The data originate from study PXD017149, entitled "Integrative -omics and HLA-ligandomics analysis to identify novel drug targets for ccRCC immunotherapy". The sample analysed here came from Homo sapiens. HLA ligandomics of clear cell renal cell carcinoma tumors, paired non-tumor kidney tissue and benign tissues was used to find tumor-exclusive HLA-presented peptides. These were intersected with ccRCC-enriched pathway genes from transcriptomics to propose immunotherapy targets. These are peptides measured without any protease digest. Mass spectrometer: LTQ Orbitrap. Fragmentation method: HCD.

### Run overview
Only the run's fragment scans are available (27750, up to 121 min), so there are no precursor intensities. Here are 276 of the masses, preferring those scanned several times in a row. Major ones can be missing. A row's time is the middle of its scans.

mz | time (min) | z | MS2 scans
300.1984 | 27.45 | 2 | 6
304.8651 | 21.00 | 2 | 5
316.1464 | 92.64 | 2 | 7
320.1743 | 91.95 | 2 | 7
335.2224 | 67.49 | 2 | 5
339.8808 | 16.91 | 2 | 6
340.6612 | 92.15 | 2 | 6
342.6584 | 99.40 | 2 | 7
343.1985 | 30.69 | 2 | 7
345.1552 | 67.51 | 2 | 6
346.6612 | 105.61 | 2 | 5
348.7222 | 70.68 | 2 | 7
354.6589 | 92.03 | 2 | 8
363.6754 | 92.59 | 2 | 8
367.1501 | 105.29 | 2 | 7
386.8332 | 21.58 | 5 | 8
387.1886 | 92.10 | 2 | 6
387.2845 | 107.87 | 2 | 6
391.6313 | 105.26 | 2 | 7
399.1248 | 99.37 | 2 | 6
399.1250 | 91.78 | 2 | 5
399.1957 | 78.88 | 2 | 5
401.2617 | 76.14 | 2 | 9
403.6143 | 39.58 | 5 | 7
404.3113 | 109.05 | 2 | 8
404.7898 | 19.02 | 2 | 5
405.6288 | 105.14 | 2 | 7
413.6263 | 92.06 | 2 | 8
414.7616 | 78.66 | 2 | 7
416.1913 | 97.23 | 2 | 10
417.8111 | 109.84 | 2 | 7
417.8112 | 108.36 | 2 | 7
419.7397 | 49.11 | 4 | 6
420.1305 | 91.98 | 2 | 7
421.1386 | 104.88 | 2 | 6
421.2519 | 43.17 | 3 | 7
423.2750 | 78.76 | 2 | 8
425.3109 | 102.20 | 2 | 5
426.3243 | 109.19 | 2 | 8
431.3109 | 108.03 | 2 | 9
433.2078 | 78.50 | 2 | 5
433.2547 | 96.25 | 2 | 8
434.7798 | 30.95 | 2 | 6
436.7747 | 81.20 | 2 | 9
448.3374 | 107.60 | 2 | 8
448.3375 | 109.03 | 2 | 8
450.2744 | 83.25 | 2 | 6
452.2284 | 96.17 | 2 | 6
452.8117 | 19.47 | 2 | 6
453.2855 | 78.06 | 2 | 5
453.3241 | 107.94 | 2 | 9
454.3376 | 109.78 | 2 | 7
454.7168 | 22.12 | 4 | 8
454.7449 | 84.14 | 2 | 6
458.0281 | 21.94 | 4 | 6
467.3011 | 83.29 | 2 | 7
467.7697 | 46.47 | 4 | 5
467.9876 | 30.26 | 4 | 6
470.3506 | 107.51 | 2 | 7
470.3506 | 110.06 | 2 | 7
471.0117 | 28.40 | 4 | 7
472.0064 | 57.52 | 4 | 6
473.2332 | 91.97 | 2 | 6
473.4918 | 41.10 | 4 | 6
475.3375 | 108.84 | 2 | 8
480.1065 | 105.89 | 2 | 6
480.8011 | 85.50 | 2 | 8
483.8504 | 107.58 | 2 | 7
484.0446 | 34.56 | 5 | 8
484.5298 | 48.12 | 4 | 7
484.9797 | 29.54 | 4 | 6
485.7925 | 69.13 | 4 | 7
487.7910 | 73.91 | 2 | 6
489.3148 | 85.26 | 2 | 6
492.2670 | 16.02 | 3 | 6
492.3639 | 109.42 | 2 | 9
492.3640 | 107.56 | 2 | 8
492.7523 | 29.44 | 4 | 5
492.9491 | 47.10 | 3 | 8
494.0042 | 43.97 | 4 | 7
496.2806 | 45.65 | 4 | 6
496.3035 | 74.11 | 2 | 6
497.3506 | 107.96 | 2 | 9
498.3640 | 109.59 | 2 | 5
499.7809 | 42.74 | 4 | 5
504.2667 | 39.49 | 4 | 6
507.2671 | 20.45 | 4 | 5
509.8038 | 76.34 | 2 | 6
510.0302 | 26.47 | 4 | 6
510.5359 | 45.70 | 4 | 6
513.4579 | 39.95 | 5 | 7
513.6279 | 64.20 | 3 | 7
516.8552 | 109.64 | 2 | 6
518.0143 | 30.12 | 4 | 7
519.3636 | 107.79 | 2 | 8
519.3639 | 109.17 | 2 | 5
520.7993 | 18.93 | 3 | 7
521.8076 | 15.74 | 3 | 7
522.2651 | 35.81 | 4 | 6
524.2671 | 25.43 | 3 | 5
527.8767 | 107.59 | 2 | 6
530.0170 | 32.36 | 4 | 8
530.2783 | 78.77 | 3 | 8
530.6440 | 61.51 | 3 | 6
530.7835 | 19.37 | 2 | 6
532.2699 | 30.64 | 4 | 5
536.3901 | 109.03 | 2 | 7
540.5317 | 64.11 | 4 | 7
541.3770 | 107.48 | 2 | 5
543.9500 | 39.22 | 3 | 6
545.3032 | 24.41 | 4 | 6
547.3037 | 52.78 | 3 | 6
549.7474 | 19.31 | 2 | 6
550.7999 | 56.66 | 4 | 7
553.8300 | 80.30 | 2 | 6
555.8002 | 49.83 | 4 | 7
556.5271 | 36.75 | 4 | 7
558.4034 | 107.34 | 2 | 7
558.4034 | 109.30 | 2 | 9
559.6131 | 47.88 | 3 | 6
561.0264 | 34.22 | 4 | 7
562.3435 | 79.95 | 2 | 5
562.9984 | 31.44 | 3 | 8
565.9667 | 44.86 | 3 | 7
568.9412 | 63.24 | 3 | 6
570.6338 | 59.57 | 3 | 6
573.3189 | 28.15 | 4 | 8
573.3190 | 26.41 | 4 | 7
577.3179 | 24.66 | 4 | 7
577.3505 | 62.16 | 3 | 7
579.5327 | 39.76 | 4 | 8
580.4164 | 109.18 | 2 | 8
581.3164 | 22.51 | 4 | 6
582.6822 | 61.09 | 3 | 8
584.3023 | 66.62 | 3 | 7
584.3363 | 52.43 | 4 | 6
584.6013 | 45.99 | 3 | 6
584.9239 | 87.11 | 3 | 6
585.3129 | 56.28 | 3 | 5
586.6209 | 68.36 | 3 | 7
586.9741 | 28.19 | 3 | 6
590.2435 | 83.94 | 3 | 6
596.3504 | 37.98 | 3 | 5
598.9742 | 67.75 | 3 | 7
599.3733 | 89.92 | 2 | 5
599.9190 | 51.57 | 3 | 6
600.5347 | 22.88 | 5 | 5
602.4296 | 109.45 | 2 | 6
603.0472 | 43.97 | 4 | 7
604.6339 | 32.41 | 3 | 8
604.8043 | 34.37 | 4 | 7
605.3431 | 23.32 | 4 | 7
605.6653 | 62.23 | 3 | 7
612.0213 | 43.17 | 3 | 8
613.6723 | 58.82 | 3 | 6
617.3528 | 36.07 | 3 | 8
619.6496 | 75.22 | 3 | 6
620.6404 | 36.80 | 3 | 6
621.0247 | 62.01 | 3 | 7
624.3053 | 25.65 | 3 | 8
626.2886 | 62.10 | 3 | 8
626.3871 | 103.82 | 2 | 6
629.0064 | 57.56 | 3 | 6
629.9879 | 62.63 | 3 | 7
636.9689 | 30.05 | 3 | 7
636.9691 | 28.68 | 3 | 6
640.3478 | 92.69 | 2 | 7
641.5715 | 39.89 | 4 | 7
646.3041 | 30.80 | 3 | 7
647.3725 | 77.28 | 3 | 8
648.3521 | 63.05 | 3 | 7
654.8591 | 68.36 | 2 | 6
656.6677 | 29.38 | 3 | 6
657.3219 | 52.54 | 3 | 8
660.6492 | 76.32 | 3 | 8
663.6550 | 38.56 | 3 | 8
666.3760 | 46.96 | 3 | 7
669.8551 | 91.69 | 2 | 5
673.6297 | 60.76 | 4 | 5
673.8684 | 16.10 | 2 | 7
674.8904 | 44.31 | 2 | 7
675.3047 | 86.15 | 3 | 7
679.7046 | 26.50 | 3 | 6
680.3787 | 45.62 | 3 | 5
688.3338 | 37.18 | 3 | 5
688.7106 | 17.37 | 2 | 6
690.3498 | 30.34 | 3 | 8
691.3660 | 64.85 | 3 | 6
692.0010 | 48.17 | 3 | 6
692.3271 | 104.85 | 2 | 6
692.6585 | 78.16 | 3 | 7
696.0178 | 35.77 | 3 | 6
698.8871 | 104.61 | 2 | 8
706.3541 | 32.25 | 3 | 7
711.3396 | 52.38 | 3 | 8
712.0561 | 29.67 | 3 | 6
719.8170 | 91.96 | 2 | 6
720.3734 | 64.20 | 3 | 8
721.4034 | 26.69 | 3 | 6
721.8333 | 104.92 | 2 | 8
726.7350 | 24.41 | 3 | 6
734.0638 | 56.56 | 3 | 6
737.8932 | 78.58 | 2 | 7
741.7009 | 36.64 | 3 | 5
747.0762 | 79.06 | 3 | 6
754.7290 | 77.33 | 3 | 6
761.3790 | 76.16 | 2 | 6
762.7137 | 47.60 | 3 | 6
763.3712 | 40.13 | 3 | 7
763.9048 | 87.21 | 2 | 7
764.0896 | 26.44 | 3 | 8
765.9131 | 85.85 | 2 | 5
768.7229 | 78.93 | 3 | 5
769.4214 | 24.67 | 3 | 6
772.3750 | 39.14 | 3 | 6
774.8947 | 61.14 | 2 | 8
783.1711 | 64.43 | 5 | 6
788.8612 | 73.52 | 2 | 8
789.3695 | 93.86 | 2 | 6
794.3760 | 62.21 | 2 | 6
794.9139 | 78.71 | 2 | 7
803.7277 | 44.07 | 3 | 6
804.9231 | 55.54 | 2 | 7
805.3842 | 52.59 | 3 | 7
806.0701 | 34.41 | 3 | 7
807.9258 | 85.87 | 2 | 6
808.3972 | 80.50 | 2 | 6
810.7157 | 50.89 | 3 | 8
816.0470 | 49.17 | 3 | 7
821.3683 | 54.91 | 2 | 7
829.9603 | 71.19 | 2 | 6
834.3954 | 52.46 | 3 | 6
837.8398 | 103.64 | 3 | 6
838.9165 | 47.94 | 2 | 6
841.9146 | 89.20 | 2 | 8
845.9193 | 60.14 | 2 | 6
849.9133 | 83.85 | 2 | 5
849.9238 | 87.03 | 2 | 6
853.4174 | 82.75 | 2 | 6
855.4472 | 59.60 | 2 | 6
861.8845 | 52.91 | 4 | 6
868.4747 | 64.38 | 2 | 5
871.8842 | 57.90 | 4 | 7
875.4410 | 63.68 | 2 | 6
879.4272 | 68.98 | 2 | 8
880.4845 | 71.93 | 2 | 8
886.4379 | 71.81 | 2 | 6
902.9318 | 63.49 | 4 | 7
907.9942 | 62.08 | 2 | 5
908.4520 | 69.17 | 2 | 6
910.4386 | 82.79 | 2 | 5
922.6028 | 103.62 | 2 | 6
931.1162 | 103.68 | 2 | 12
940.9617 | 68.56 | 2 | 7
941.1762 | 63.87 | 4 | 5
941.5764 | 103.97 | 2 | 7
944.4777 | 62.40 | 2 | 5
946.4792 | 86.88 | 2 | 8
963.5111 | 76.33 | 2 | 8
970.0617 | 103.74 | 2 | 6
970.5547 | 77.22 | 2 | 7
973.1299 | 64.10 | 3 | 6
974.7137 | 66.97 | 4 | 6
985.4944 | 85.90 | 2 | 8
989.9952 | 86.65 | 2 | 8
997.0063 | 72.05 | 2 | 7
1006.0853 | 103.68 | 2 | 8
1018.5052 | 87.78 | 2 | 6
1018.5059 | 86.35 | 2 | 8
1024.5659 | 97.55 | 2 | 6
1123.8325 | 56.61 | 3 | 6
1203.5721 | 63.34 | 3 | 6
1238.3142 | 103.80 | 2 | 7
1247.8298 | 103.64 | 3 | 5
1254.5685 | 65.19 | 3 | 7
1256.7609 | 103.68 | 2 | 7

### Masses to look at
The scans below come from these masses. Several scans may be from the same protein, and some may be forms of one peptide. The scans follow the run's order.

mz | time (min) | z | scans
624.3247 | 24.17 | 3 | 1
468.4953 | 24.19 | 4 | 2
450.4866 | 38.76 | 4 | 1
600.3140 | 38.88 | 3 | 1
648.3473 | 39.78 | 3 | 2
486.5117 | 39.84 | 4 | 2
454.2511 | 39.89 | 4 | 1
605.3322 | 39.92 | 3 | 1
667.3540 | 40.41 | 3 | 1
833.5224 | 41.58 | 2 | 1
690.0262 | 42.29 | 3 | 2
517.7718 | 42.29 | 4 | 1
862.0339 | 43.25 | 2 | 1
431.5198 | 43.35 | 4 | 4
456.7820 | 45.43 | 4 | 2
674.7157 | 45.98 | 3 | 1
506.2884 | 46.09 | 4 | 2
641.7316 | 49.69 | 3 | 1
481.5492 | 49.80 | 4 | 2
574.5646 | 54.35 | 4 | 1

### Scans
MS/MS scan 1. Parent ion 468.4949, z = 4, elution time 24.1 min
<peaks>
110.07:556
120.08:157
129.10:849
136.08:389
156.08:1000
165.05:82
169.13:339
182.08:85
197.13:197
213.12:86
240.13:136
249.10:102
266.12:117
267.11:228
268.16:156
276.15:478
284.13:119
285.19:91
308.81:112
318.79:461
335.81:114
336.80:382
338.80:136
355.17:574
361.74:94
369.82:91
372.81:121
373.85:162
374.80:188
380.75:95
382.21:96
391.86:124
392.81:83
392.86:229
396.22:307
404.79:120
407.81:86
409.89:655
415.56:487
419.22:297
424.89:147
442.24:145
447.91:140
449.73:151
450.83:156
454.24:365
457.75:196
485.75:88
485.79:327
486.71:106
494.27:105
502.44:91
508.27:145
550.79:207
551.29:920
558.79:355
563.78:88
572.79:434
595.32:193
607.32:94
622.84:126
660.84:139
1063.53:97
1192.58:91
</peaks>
Identified fragments:
  156.08 y1+ +H
  284.13 y2+ +Q
  355.17 y3+ +A
  454.24 y4+ +V
  551.29 y5+ +P
  276.15 y5++
  595.32 b10++
  660.84 b11++ +M
  266.12 y2-H2O+
  267.11 y2-NH3+
  1063.53 y10-H2O+
  240.13 b2-H2O+
  550.79 b9-H2O++
  268.16 int. PVA
  396.22 int. PVAQ
  110.07 imm. H
  120.08 imm. F
First choice: KEQTFREKAAMPVAQH [highly likely]
Protein: 2-hydroxyacyl-CoA lyase 2 (ILVBL, A1L0T0)

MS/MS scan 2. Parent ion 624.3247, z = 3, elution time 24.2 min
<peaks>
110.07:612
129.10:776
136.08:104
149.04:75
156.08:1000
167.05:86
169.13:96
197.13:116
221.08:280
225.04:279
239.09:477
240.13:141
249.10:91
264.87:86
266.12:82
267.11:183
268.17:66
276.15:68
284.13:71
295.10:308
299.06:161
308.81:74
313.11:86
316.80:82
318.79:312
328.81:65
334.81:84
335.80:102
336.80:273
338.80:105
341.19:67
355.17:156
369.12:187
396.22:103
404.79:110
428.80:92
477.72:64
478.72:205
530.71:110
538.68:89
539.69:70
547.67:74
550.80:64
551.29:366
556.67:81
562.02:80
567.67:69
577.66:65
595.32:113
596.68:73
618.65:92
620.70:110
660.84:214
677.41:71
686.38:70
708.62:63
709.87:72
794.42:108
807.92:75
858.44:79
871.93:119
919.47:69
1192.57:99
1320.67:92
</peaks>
The same neutral mass as scan 1, in a different charge state and at about the same time. The peaks in common include that scan's b10++, b11++, y1+, y2+, y3+, y5+ and y5++.
Identified fragments:
  156.08 y1+ +H
  284.13 y2+ +Q
  355.17 y3+ +A
  551.29 y5+ +PV
  276.15 y5++
  871.93 y15++
  919.47 b7+
  595.32 b10++ +KAA
  1320.67 b11+ +M
  660.84 b11++
  794.42 b14++ +PVA
  858.44 b15++ +Q
  266.12 y2-H2O+
  267.11 y2-NH3+
  240.13 b2-H2O+
  550.80 b9-H2O++
  618.65 precursor-NH3+++
  268.17 int. PVA
  396.22 int. PVAQ
  110.07 imm. H
First choice: KEQTFREKAAMPVAQH [highly likely]
Protein: 2-hydroxyacyl-CoA lyase 2 (ILVBL, A1L0T0)

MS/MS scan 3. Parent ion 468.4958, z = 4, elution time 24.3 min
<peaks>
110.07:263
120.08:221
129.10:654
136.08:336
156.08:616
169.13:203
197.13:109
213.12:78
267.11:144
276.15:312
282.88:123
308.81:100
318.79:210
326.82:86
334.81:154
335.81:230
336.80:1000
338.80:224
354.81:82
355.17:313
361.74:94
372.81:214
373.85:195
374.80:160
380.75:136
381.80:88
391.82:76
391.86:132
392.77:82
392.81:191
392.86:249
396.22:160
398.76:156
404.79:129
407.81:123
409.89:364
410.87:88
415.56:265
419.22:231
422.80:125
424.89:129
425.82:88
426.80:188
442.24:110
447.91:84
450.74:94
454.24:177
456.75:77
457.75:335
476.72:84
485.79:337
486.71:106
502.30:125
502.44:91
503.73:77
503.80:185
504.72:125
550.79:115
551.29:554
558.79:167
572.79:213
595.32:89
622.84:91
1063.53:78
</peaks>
Same neutral mass as scan 2, at another charge and at about the same time. Recurring here: scan 2's b10++, y1+, y3+, y5+ and y5++.
Identified fragments:
  156.08 y1+ +H
  355.17 y3+ +AQ
  454.24 y4+ +V
  551.29 y5+ +P
  276.15 y5++
  595.32 b10++
  267.11 y2-NH3+
  1063.53 y10-H2O+
  550.79 b9-H2O++
  396.22 int. PVAQ
  110.07 imm. H
  120.08 imm. F
First choice: KEQTFREKAAMPVAQH [highly likely]
Protein: 2-hydroxyacyl-CoA lyase 2 (ILVBL, A1L0T0)

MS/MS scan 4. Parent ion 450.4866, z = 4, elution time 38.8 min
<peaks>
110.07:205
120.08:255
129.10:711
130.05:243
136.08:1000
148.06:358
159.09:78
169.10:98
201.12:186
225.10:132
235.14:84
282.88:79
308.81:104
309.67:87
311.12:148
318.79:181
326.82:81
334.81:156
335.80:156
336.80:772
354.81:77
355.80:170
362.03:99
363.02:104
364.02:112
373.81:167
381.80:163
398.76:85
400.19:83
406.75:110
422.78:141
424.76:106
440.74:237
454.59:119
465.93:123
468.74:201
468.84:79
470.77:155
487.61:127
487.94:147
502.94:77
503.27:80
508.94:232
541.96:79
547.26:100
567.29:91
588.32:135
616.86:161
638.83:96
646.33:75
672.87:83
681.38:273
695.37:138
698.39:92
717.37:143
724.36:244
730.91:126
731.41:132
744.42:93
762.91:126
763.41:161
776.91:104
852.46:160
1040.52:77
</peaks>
Identified fragments:
  148.06 y1+ +E
  311.12 y2+ +Y
  724.36 y6+
  852.46 y7+ +K
  1040.52 y9+ +GM
  567.29 y14+++
  646.33 b5+
  130.05 y1-H2O+
  776.91 y13-H2O++
  201.12 a2+
  400.19 int. ENR
  547.26 int. ENRF
  120.08 imm. F
  136.08 imm. Y
First choice: VENRFIGMKSRGIYE [almost certain]
Protein: Argininosuccinate synthase (ASS1, P00966)

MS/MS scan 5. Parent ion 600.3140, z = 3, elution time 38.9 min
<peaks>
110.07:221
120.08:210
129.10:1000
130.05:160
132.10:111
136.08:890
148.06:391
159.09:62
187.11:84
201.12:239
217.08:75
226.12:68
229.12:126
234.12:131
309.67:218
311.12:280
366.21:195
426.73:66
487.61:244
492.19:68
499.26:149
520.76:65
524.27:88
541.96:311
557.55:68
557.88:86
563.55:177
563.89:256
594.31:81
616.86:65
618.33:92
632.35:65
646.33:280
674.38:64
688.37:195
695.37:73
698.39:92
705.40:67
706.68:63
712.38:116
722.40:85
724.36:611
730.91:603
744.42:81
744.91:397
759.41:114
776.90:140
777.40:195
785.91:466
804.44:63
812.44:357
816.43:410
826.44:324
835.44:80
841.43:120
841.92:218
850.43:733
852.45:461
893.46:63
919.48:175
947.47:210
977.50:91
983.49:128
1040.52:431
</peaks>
The same neutral mass as scan 4, in a different charge state and at about the same time. Shared peaks include that scan's b5+, y1+, y2+, y6+, y7+ and y9+.
Identified fragments:
  148.06 y1+ +E
  311.12 y2+ +Y
  724.36 y6+
  852.45 y7+ +K
  426.73 y7++
  983.49 y8+ +M
  1040.52 y9+ +G
  520.76 y9++
  785.91 y13++
  524.27 y13+++
  850.43 y14++ +E
  229.12 b2+ +VE
  499.26 b4+ +NR
  646.33 b5+ +F
  759.41 b6+ +I
  816.43 b7+ +G
  947.47 b8+ +M
  688.37 b12++
  744.91 b13++ +I
  826.44 b14++ +Y
  130.05 y1-H2O+
  776.90 y13-H2O++
  777.40 y13-NH3++
  841.43 y14-H2O++
  841.92 y14-NH3++
  201.12 a2+
  618.33 a5+
  919.48 a8+
  594.31 precursor-H2O+++
  120.08 imm. F
  136.08 imm. Y
First choice: VENRFIGMKSRGIYE [almost certain]
Protein: Argininosuccinate synthase (ASS1, P00966)

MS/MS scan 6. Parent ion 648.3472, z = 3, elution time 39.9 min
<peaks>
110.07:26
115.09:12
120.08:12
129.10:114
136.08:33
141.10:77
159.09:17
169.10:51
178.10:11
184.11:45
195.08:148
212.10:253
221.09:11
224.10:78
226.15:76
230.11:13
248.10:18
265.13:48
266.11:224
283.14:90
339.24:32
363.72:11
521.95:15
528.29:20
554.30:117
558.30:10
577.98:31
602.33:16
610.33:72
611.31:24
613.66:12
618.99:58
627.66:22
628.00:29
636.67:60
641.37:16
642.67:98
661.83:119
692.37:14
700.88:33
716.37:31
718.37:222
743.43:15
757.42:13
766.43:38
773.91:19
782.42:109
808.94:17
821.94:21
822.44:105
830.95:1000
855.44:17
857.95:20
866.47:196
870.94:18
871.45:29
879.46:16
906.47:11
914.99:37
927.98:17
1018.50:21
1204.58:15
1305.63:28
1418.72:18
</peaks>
Identified fragments:
  602.33 y5+
  716.37 y6+ +N
  611.31 y9++ +WYR
  661.83 y10++ +T
  718.37 y11++ +I
  782.42 y12++ +K
  830.95 y13++ +P
  554.30 y13+++
  866.47 y14++ +A
  577.98 y14+++
  914.99 y15++ +P
  610.33 y15+++
  212.10 b2+ +NP
  283.14 b3+ +A
  855.44 y7-NH3+
  1018.50 y8-NH3+
  1204.58 y9-NH3+
  1305.63 y10-NH3+
  1418.72 y11-NH3+
  773.91 y12-NH3++
  821.94 y13-H2O++
  822.44 y13-NH3++
  857.95 y14-NH3++
  906.47 y15-NH3++
  195.08 b2-NH3+
  265.13 b3-H2O+
  266.11 b3-NH3+
  184.11 a2+
  642.67 precursor-NH3+++
  141.10 int. PA-CO
  169.10 int. PA
  226.15 int. PK
  339.24 int. PKI
  136.08 imm. Y
  159.09 imm. W
First choice: NPAPKITWYRNGQRLE [almost certain]
Protein: Basal cell adhesion molecule (BCAM, P50895)

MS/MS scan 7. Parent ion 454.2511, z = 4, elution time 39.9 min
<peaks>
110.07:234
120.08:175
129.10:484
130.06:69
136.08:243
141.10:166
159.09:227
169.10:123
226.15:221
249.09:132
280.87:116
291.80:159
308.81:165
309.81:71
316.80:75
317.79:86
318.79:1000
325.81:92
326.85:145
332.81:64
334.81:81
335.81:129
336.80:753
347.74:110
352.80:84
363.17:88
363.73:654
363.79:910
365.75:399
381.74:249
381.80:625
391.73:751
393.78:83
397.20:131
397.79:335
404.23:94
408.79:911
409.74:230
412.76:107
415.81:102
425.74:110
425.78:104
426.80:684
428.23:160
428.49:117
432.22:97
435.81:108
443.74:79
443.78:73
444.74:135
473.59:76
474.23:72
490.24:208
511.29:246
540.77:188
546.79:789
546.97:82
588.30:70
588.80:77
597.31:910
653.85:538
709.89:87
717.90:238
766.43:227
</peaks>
Compared with scan 6, the neutral mass is about 129.04 Da lighter. Shifted by that mass, divided by the ion's charge: scan 6's y9++ to 546.79 (y8++ here), y10++ to 597.31 (y9++ here), y11++ to 653.85 (y10++ here), y12++ to 717.90 (y11++ here), y13++ to 766.43 (y12++ here).
Identified fragments:
  546.79 y8++
  597.31 y9++ +T
  653.85 y10++ +I
  717.90 y11++ +K
  766.43 y12++ +P
  511.29 y12+++
  425.74 y14++++ +PA
  588.30 y9-H2O++
  588.80 y9-NH3++
  363.17 b4-NH3+
  136.08 imm. Y
  159.09 imm. W
First choice: NPAPKITWYRNGQRL [highly likely]
Protein: Basal cell adhesion molecule (BCAM, P50895)

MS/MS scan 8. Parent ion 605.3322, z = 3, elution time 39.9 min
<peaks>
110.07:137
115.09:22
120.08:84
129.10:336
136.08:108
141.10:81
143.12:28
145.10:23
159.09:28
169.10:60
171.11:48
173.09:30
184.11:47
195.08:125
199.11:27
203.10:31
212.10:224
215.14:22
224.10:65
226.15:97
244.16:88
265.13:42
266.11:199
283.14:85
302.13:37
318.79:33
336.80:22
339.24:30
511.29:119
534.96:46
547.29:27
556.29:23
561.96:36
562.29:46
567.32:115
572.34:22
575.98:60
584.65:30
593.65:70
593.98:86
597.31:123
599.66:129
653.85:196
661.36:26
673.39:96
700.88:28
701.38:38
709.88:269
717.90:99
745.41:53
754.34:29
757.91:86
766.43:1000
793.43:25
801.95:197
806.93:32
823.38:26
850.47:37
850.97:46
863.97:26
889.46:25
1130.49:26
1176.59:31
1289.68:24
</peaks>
The same neutral mass as scan 7, at another charge and at about the same time. Recurring here: that scan's y9++, y10++, y11++, y12++ and y12+++.
Identified fragments:
  597.31 y9++
  653.85 y10++ +I
  717.90 y11++ +K
  766.43 y12++ +P
  511.29 y12+++
  801.95 y13++ +A
  534.96 y13+++
  850.47 y14++ +P
  567.32 y14+++
  212.10 b2+ +NP
  283.14 b3+ +A
  889.46 y7-NH3+
  1176.59 y9-NH3+
  1289.68 y10-NH3+
  757.91 y12-NH3++
  793.43 y13-NH3++
  195.08 b2-NH3+
  265.13 b3-H2O+
  266.11 b3-NH3+
  184.11 a2+
  599.66 precursor-NH3+++
  141.10 int. PA-CO
  169.10 int. PA
  215.14 int. IT
  226.15 int. PK
  339.24 int. PKI
  136.08 imm. Y
  159.09 imm. W
  850.97 y14++ M+1
First choice: NPAPKITWYRNGQRL [highly likely]
Protein: Basal cell adhesion molecule (BCAM, P50895)

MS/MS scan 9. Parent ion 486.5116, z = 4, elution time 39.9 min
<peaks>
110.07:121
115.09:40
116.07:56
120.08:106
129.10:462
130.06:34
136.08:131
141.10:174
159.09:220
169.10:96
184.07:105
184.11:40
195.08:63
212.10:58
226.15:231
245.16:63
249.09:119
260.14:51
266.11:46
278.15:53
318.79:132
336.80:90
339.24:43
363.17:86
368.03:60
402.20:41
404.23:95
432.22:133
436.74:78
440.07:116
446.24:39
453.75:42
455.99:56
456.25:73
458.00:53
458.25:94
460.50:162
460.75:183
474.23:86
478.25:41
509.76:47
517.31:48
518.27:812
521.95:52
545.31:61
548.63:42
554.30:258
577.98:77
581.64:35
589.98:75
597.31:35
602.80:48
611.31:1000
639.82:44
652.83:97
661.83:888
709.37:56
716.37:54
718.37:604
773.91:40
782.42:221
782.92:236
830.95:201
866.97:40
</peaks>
The same neutral mass as scan 6, at another charge and at about the same time. The peaks in common include scan 6's y6+, y9++, y10++, y11++, y12++, y13++, y13+++ and y14+++.
Identified fragments:
  545.31 y4+
  716.37 y6+ +NG
  436.74 y7++ +R
  518.27 y8++ +Y
  611.31 y9++ +W
  661.83 y10++ +T
  718.37 y11++ +I
  782.42 y12++ +K
  521.95 y12+++
  830.95 y13++ +P
  554.30 y13+++
  577.98 y14+++ +A
  458.00 y15++++ +P
  212.10 b2+ +NP
  509.76 y8-NH3++
  602.80 y9-NH3++
  652.83 y10-H2O++
  709.37 y11-H2O++
  773.91 y12-NH3++
  195.08 b2-NH3+
  266.11 b3-NH3+
  363.17 b4-NH3+
  446.24 b8-NH3++
  184.11 a2+
  141.10 int. PA-CO
  169.10 int. PA
  226.15 int. PK
  339.24 int. PKI
  136.08 imm. Y
  159.09 imm. W
  458.25 y15++++ M+1
  782.92 y12++ M+1
First choice: NPAPKITWYRNGQRLE [almost certain]
Protein: Basal cell adhesion molecule (BCAM, P50895)

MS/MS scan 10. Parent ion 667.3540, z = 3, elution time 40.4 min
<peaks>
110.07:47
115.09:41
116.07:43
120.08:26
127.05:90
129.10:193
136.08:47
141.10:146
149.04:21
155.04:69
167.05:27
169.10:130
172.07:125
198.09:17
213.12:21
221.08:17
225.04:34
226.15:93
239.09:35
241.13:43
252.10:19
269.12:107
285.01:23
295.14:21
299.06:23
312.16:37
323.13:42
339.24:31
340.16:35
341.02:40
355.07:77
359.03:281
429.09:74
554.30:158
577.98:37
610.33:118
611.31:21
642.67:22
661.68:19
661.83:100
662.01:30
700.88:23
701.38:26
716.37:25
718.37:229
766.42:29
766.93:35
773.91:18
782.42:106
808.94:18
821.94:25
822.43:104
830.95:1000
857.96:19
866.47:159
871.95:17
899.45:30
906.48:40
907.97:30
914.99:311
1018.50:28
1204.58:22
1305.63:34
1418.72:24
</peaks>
Compared with scan 6, this peptide measures about 57.02 Da heavier. Recurring here: that scan's y10++, y11++, y12++, y13++, y14++, y14+++, y15++ and y15+++. Moved by the same mass: scan 6's b2+ to 269.12 (b3+ here), b3+ to 340.16 (b4+ here).
Identified fragments:
  716.37 y6+
  611.31 y9++ +WYR
  661.83 y10++ +T
  718.37 y11++ +I
  782.42 y12++ +K
  830.95 y13++ +P
  866.47 y14++ +A
  577.98 y14+++
  914.99 y15++ +P
  610.33 y15+++
  172.07 b2+ +GN
  269.12 b3+ +P
  340.16 b4+ +A
  1018.50 y8-NH3+
  1204.58 y9-NH3+
  1305.63 y10-NH3+
  1418.72 y11-NH3+
  773.91 y12-NH3++
  821.94 y13-H2O++
  822.43 y13-NH3++
  857.96 y14-NH3++
  906.48 y15-NH3++
  155.04 b2-NH3+
  252.10 b3-NH3+
  323.13 b4-NH3+
  241.13 a3+
  312.16 a4+
  661.68 precursor-NH3+++
  141.10 int. PA-CO
  169.10 int. PA
  226.15 int. PK
  339.24 int. PKI
  136.08 imm. Y
  662.01 precursor-NH3+++ M+1
First choice: GNPAPKITWYRNGQRLE [almost certain]
Protein: Basal cell adhesion molecule (BCAM, P50895)

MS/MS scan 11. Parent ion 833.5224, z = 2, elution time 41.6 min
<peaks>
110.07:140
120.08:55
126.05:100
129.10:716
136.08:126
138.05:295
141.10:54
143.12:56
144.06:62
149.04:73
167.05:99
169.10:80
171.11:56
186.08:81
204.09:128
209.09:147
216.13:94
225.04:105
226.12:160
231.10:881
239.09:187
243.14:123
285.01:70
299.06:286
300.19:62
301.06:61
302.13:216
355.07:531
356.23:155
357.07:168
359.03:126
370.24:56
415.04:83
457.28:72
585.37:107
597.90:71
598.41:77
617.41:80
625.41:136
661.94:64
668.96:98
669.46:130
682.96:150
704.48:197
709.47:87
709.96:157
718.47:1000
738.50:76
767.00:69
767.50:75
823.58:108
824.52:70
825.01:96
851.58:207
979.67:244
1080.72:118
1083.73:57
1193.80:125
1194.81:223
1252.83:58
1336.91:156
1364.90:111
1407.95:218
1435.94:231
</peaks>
Identified fragments:
  231.10 y2+ +PD
  302.13 y3+ +A
  243.14 b2+ +NK
  356.23 b3+ +I
  625.41 b5+ +LR
  738.50 b6+ +I
  851.58 b7+ +L
  979.67 b8+ +K
  1194.81 b10+ +SK
  597.90 b10++
  1364.90 b12+ +GL
  682.96 b12++
  1435.94 b13+ +A
  718.47 b13++
  767.00 b14++ +P
  226.12 b2-NH3+
  617.41 b11-H2O++
  709.47 b13-H2O++
  709.96 b13-NH3++
  823.58 a7+
  1336.91 a12+
  1407.95 a13+
  824.52 precursor-H2O++
  825.01 precursor-NH3++
  141.10 int. AP-CO
  143.12 int. GL-CO
  169.10 int. AP
  171.11 int. GL
  216.13 int. KS
  370.24 int. KGLA
  598.41 b10++ M+1
  767.50 b14++ M+1
First choice: NKILRILKSKGLAPD [almost certain]
Protein: Small ribosomal subunit protein uS15 (RPS13, P62277)

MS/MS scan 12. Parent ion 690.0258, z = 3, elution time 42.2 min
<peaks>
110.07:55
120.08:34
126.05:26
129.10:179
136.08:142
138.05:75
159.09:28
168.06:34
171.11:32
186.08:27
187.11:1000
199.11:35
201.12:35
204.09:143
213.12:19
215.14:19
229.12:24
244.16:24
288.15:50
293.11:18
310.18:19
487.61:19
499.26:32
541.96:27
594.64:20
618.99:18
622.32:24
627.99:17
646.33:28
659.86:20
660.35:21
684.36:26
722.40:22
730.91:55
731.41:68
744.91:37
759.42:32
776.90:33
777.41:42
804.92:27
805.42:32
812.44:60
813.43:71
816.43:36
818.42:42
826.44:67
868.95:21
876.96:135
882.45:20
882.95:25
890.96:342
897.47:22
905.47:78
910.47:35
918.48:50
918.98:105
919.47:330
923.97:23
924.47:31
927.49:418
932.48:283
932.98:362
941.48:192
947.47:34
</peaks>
Relative to scan 5, this peptide measures about 269.14 Da heavier. Shared peaks include that scan's b2+, b4+, b5+, b6+, b7+, b8+, b13++ and b14++.
Identified fragments:
  187.11 y2+ +PA
  288.15 y3+ +T
  229.12 b2+ +VE
  499.26 b4+ +NR
  646.33 b5+ +F
  759.42 b6+ +I
  816.43 b7+ +G
  947.47 b8+ +M
  659.86 b11++ +KSR
  744.91 b13++ +GI
  826.44 b14++ +Y
  890.96 b15++ +E
  941.48 b16++ +T
  776.90 y14-NH3++
  882.45 b15-NH3++
  932.48 b16-H2O++
  932.98 b16-NH3++
  201.12 a2+
  919.47 a8+
  171.11 int. IG
  199.11 int. TP
  293.11 int. YE
  120.08 imm. F
  136.08 imm. Y
  777.41 y14-NH3++ M+1
  882.95 b15-NH3++ M+1
First choice: VENRFIGMKSRGIYETPA [almost certain]
Protein: Argininosuccinate synthase (ASS1, P00966)

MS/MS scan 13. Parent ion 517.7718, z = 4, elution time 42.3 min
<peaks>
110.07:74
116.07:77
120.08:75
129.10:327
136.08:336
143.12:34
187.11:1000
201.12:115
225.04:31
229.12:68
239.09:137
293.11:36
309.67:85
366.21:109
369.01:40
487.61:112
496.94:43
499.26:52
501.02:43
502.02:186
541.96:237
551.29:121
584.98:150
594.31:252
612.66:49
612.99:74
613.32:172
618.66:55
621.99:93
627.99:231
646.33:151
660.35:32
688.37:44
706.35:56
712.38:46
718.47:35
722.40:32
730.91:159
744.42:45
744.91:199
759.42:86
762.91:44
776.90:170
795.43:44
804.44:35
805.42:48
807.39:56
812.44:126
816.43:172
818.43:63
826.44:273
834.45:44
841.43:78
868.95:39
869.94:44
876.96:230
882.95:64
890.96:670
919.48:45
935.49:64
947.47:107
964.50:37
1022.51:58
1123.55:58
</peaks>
The same neutral mass as scan 12, in a different charge state and at about the same time. Recurring here: scan 12's b5+, b6+, b7+, b8+, b13++, b14++, b15++ and y2+.
Identified fragments:
  187.11 y2+ +PA
  229.12 b2+ +VE
  499.26 b4+ +NR
  646.33 b5+ +F
  759.42 b6+ +I
  816.43 b7+ +G
  947.47 b8+ +M
  688.37 b12++
  744.91 b13++ +I
  496.94 b13+++
  826.44 b14++ +Y
  551.29 b14+++
  890.96 b15++ +E
  594.31 b15+++
  627.99 b16+++ +T
  660.35 b17+++ +P
  201.12 a2+
  919.48 a8+
  293.11 int. YE
  120.08 imm. F
  136.08 imm. Y
First choice: VENRFIGMKSRGIYETPA [almost certain]
Protein: Argininosuccinate synthase (ASS1, P00966)

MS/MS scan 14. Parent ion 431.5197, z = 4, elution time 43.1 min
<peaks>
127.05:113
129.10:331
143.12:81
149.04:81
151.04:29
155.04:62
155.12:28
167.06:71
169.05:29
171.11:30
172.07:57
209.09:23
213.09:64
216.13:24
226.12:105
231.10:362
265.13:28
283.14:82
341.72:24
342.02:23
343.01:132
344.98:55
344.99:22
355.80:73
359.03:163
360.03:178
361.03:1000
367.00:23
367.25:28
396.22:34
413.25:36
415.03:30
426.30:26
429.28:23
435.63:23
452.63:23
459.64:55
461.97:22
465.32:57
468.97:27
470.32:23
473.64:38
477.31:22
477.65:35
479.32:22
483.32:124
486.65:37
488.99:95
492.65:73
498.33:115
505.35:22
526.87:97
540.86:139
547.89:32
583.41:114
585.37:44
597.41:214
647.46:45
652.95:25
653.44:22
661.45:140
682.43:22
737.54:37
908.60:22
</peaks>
Compared with scan 11, the neutral mass is about 57.02 Da heavier. Recurring here: that scan's y2+. Shifted by that mass: scan 11's b3+ to 413.25 (b4+ here), b5+ to 682.43 (b6+ here), b7+ to 908.60 (b8+ here).
Identified fragments:
  231.10 y2+ +PD
  172.07 b2+ +GN
  413.25 b4+ +KI
  682.43 b6+ +LR
  341.72 b6++
  908.60 b8+ +IL
  498.33 b14+++
  213.09 y2-H2O+
  155.04 b2-NH3+
  283.14 b3-NH3+
  396.22 b4-NH3+
First choice: GNKILRILKSKGLAPD [highly likely]
Protein: Small ribosomal subunit protein uS15 (RPS13, P62277)

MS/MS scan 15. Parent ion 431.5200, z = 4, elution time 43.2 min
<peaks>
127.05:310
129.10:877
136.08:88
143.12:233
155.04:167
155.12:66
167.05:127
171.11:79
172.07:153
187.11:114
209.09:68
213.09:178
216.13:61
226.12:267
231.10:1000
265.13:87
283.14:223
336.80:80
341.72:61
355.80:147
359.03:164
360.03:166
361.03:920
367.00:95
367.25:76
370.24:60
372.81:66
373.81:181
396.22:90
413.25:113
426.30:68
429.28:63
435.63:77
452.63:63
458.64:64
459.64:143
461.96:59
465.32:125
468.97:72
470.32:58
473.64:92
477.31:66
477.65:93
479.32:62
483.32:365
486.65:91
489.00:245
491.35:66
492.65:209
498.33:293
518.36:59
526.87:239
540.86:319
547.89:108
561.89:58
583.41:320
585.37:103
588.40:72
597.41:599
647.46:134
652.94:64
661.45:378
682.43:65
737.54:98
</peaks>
Same precursor as scan 14 and at about the same time. Recurring here: that scan's b2+, b4+, b6+, b6++, b14+++ and y2+.
Identified fragments:
  231.10 y2+ +PD
  172.07 b2+ +GN
  413.25 b4+ +KI
  682.43 b6+ +LR
  341.72 b6++
  498.33 b14+++
  213.09 y2-H2O+
  155.04 b2-NH3+
  283.14 b3-NH3+
  396.22 b4-NH3+
  370.24 int. KGLA
First choice: GNKILRILKSKGLAPD [highly likely]
Protein: Small ribosomal subunit protein uS15 (RPS13, P62277)

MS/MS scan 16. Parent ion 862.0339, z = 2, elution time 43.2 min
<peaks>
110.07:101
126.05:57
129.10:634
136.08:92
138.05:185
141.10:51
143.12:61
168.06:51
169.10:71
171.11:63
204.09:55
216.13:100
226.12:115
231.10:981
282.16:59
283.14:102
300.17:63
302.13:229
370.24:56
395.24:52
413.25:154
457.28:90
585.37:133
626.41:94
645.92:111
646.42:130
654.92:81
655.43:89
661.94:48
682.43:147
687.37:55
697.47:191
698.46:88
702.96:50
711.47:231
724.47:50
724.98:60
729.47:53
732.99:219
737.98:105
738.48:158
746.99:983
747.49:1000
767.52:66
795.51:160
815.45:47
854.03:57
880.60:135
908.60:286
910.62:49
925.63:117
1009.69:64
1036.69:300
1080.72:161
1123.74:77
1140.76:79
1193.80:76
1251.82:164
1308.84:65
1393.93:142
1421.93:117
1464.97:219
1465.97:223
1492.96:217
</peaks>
Same neutral mass as scan 15, in a different charge state and at about the same time. Recurring here: that scan's b4+, b6+ and y2+.
Identified fragments:
  231.10 y2+ +PD
  302.13 y3+ +A
  687.37 y7+
  815.45 y8+ +K
  300.17 b3+ +GNK
  413.25 b4+ +I
  682.43 b6+ +LR
  795.51 b7+ +I
  908.60 b8+ +L
  1036.69 b9+ +K
  1123.74 b10+ +S
  1251.82 b11+ +K
  626.41 b11++
  1308.84 b12+ +G
  654.92 b12++
  1421.93 b13+ +L
  711.47 b13++
  1492.96 b14+ +A
  746.99 b14++
  282.16 b3-H2O+
  283.14 b3-NH3+
  395.24 b4-H2O+
  645.92 b12-H2O++
  737.98 b14-H2O++
  738.48 b14-NH3++
  767.52 a7+
  880.60 a8+
  1393.93 a13+
  1464.97 a14+
  141.10 int. AP-CO
  143.12 int. GL-CO
  169.10 int. AP
  171.11 int. GL
  216.13 int. KS
  370.24 int. KGLA
  646.42 b12-H2O++ M+1
  655.43 b12++ M+1
  747.49 b14++ M+1
  1465.97 a14+ M+1
First choice: GNKILRILKSKGLAPD [almost certain]
Protein: Small ribosomal subunit protein uS15 (RPS13, P62277)

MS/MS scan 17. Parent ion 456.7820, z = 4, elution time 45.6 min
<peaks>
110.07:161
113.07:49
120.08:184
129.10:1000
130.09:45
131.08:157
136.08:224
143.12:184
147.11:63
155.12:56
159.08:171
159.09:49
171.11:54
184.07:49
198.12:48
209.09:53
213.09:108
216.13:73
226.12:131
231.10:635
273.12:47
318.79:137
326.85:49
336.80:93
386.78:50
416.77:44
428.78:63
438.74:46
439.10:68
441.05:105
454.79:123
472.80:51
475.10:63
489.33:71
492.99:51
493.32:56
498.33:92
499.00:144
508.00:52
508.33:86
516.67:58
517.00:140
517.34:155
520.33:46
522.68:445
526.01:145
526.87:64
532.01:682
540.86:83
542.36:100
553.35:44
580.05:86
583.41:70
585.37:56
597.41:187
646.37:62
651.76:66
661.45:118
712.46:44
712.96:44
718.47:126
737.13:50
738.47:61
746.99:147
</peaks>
Against scan 15, the neutral mass is about 101.05 Da heavier. Shared peaks include that scan's y2+. Moved by the same mass, divided by the ion's charge: that scan's b2+ to 273.12 (b3+ here), b14+++ to 532.01 (b15+++ here).
Identified fragments:
  231.10 y2+ +PD
  712.46 y13++
  159.08 b2+ +TG
  273.12 b3+ +N
  508.33 b14+++
  532.01 b15+++ +A
  213.09 y2-H2O+
  131.08 a2+
  712.96 y13++ M+1
First choice: TGNKILRILKSKGLAPD [highly likely]
Protein: Small ribosomal subunit protein uS15 (RPS13, P62277)

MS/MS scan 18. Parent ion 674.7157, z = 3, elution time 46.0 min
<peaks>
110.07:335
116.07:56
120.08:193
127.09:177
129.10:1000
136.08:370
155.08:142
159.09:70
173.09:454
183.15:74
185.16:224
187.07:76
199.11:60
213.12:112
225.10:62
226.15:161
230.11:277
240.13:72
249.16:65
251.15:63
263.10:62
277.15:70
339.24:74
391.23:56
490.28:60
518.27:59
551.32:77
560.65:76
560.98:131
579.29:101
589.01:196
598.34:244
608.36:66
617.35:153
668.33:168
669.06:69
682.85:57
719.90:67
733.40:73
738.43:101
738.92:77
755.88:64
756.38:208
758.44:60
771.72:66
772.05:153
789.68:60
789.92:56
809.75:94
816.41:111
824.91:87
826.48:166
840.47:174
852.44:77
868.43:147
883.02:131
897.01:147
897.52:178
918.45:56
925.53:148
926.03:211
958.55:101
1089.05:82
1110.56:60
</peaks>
Identified fragments:
  173.09 y2+ +PG
  230.11 y3+ +G
  518.27 b8++
  738.43 b12++
  840.47 b14++ +GF
  897.01 b15++ +I
  925.53 b16++ +G
  155.08 y2-H2O+
  758.44 b6-NH3+
  120.08 imm. F
  897.52 b15++ M+1
  926.03 b16++ M+1
First choice: ITRRFTMELAKKGFIGPG [highly likely]
Protein: Glutamate dehydrogenase 2, mitochondrial (GLUD2, P49448) (or a close relative)

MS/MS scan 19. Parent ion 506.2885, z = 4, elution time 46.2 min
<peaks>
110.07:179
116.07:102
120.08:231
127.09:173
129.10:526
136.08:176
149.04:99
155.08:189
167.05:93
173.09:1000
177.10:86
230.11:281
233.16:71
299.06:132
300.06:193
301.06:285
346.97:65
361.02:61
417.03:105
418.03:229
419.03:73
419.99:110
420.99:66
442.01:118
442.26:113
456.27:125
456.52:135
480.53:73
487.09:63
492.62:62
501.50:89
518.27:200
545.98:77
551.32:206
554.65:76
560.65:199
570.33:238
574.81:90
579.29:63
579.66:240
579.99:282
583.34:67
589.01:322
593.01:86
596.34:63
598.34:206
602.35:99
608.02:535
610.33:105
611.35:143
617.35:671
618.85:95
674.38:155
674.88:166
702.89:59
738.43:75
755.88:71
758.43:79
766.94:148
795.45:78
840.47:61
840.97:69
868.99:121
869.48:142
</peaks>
The same neutral mass as scan 18, at another charge and at about the same time. Shared peaks include that scan's b8++, b12++, b14++, y2+ and y3+.
Identified fragments:
  173.09 y2+ +PG
  230.11 y3+ +G
  518.27 b8++
  574.81 b9++ +L
  610.33 b10++ +A
  674.38 b11++ +K
  738.43 b12++ +K
  492.62 b12+++
  766.94 b13++ +G
  840.47 b14++ +F
  560.65 b14+++
  598.34 b15+++ +I
  617.35 b16+++ +G
  155.08 y2-H2O+
  758.43 b6-NH3+
  442.26 int. ELAK
  120.08 imm. F
  674.88 b11++ M+1
  840.97 b14++ M+1
First choice: ITRRFTMELAKKGFIGPG [almost certain]
Protein: Glutamate dehydrogenase 2, mitochondrial (GLUD2, P49448) (or a close relative)

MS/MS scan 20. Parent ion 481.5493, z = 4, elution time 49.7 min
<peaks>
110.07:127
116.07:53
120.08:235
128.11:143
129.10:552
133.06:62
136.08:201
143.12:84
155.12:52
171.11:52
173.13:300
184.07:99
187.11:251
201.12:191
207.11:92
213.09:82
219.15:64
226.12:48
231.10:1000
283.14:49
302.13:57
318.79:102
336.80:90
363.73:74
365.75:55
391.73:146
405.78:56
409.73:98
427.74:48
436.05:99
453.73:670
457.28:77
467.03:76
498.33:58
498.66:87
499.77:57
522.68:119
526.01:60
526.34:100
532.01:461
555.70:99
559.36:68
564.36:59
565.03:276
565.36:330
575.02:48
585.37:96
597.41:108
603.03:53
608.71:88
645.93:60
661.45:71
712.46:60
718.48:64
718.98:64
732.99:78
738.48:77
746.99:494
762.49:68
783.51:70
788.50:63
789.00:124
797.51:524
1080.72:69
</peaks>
Against scan 17, this peptide measures about 99.07 Da heavier. Shared peaks include that scan's y2+ and y13++. Shifted by that mass, divided by the ion's charge: that scan's b15+++ to 565.03 (b16+++ here).
Identified fragments:
  231.10 y2+ +PD
  302.13 y3+ +A
  712.46 y13++
  575.02 y16+++ +GNK
  608.71 y17+++ +T
  201.12 b2+ +VT
  363.73 b7++
  498.33 b9++ +RI
  565.03 b16+++
  213.09 y2-H2O+
  173.13 a2+
  565.36 b16+++ M+1
First choice: VTGNKILRILKSKGLAPD [highly likely]
Protein: Small ribosomal subunit protein uS15 (RPS13, P62277)

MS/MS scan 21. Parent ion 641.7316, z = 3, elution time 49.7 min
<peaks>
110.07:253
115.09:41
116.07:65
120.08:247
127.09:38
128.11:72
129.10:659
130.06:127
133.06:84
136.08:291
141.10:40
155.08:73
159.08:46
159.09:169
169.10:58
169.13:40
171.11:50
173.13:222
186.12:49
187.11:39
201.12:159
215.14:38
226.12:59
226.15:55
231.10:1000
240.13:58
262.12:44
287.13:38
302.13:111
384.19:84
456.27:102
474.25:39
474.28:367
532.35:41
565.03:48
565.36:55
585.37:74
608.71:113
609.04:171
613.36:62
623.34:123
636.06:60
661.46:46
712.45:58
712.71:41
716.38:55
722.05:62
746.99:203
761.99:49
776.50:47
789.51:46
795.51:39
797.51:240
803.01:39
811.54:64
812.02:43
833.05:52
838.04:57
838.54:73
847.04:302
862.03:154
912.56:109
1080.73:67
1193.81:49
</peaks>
The same neutral mass as scan 20, in a different charge state and at about the same time. Shared peaks include that scan's b2+, y2+, y3+, y13++ and y17+++.
Identified fragments:
  231.10 y2+ +PD
  302.13 y3+ +A
  712.45 y13++
  776.50 y14++ +K
  862.03 y16++ +GN
  912.56 y17++ +T
  608.71 y17+++
  201.12 b2+ +VT
  613.36 b6+
  847.04 b16++
  240.13 b3-H2O+
  803.01 b15-NH3++
  838.04 b16-H2O++
  838.54 b16-NH3++
  173.13 a2+
  585.37 a6+
  636.06 precursor-NH3+++
  609.04 y17+++ M+1
First choice: VTGNKILRILKSKGLAPD [highly likely]
Protein: Small ribosomal subunit protein uS15 (RPS13, P62277)

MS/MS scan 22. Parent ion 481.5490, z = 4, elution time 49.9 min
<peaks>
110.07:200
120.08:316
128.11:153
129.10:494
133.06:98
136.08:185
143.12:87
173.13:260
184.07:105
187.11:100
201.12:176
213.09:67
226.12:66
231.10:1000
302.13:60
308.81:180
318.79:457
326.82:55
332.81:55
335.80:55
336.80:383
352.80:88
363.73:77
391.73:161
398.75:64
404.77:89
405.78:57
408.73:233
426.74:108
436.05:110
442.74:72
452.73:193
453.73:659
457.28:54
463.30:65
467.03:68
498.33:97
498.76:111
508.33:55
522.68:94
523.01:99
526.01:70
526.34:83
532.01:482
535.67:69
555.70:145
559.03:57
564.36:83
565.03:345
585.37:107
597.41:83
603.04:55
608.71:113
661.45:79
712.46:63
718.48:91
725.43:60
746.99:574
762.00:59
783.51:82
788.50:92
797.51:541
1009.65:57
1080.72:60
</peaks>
Same precursor as scan 20 and at about the same time. Shared peaks include scan 20's b2+, b7++, b9++, b16+++, y2+, y3+, y13++ and y17+++.
Identified fragments:
  231.10 y2+ +PD
  302.13 y3+ +A
  712.46 y13++
  608.71 y17+++
  201.12 b2+ +VT
  363.73 b7++
  498.33 b9++ +RI
  565.03 b16+++
  213.09 y2-H2O+
  173.13 a2+
First choice: VTGNKILRILKSKGLAPD [highly likely]
Protein: Small ribosomal subunit protein uS15 (RPS13, P62277)

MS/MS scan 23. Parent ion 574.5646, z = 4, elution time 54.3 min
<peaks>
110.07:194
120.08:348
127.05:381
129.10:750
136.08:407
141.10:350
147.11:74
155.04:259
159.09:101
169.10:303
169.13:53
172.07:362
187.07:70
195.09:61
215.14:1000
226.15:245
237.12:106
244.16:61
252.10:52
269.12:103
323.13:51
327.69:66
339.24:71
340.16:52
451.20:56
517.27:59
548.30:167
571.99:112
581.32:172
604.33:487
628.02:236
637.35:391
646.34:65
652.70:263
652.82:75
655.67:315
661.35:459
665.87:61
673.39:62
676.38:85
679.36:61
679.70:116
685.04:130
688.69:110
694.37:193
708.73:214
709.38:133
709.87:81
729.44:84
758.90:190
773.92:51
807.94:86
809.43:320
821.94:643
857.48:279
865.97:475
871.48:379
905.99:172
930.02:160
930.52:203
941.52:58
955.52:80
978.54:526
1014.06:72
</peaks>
Compared with scan 10, the neutral mass is about 295.19 Da heavier. Recurring here: scan 10's b2+, b3+ and b4+. Shifted by that mass, divided by the ion's charge: scan 10's y9++ to 758.90 (y12++ here), y10++ to 809.43 (y13++ here), y11++ to 865.97 (y14++ here), y12++ to 930.02 (y15++ here), y13++ to 978.54 (y16++ here).
Identified fragments:
  215.14 y2+ +PV
  665.87 y11++
  758.90 y12++ +W
  809.43 y13++ +T
  865.97 y14++ +I
  930.02 y15++ +K
  978.54 y16++ +P
  652.70 y16+++
  1014.06 y17++ +A
  676.38 y17+++
  708.73 y18+++ +P
  172.07 b2+ +GN
  269.12 b3+ +P
  340.16 b4+ +A
  661.35 b17+++
  694.37 b18+++ +V
  155.04 b2-NH3+
  252.10 b3-NH3+
  323.13 b4-NH3+
  141.10 int. PA-CO
  169.10 int. PA
  226.15 int. PK
  339.24 int. PKI
  136.08 imm. Y
  159.09 imm. W
  930.52 y15++ M+1
First choice: GNPAPKITWYRNGQRLEVPV [almost certain]
Protein: Basal cell adhesion molecule (BCAM, P50895)

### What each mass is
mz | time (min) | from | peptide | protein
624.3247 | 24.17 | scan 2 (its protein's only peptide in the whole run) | KEQTFREKAAMPVAQH | ILVBL (rests on one peptide)
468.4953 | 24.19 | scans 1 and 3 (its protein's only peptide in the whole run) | KEQTFREKAAMPVAQH | ILVBL (rests on one peptide)
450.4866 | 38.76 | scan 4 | VENRFIGMKSRGIYE | ASS1
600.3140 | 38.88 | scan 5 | VENRFIGMKSRGIYE | ASS1
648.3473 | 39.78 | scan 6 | NPAPKITWYRNGQRLE | BCAM
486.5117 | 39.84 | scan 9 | NPAPKITWYRNGQRLE | BCAM
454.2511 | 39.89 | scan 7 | NPAPKITWYRNGQRL | BCAM
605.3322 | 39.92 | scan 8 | NPAPKITWYRNGQRL | BCAM
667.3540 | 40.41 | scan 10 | GNPAPKITWYRNGQRLE | BCAM
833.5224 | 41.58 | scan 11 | NKILRILKSKGLAPD | RPS13
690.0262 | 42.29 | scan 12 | VENRFIGMKSRGIYETPA | ASS1
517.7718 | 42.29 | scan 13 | VENRFIGMKSRGIYETPA | ASS1
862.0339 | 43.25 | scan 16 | GNKILRILKSKGLAPD | RPS13
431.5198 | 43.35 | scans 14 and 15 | GNKILRILKSKGLAPD | RPS13
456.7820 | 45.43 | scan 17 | TGNKILRILKSKGLAPD | RPS13
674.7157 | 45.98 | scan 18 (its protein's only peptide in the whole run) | ITRRFTMELAKKGFIGPG | GLUD2 (or a close relative) (rests on one peptide)
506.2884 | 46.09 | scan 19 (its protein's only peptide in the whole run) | ITRRFTMELAKKGFIGPG | GLUD2 (or a close relative) (rests on one peptide)
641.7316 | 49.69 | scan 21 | VTGNKILRILKSKGLAPD | RPS13
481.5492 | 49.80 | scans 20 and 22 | VTGNKILRILKSKGLAPD | RPS13
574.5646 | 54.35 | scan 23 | GNPAPKITWYRNGQRLEVPV | BCAM

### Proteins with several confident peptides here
- Scans 4, 5, 12 and 13: 2 peptides of Argininosuccinate synthase (ASS1, P00966). These scans cover residues 269-286 of its 412 residues.
- Scans 6, 7, 8, 9, 10 and 23: 4 peptides of Basal cell adhesion molecule (BCAM, P50895). These scans cover residues 177-196 of its 628 residues.
- Scans 11, 14, 15, 16, 17, 20, 21 and 22: 4 peptides of Small ribosomal subunit protein uS15 (RPS13, P62277). These scans cover residues 66-83 of its 151 residues.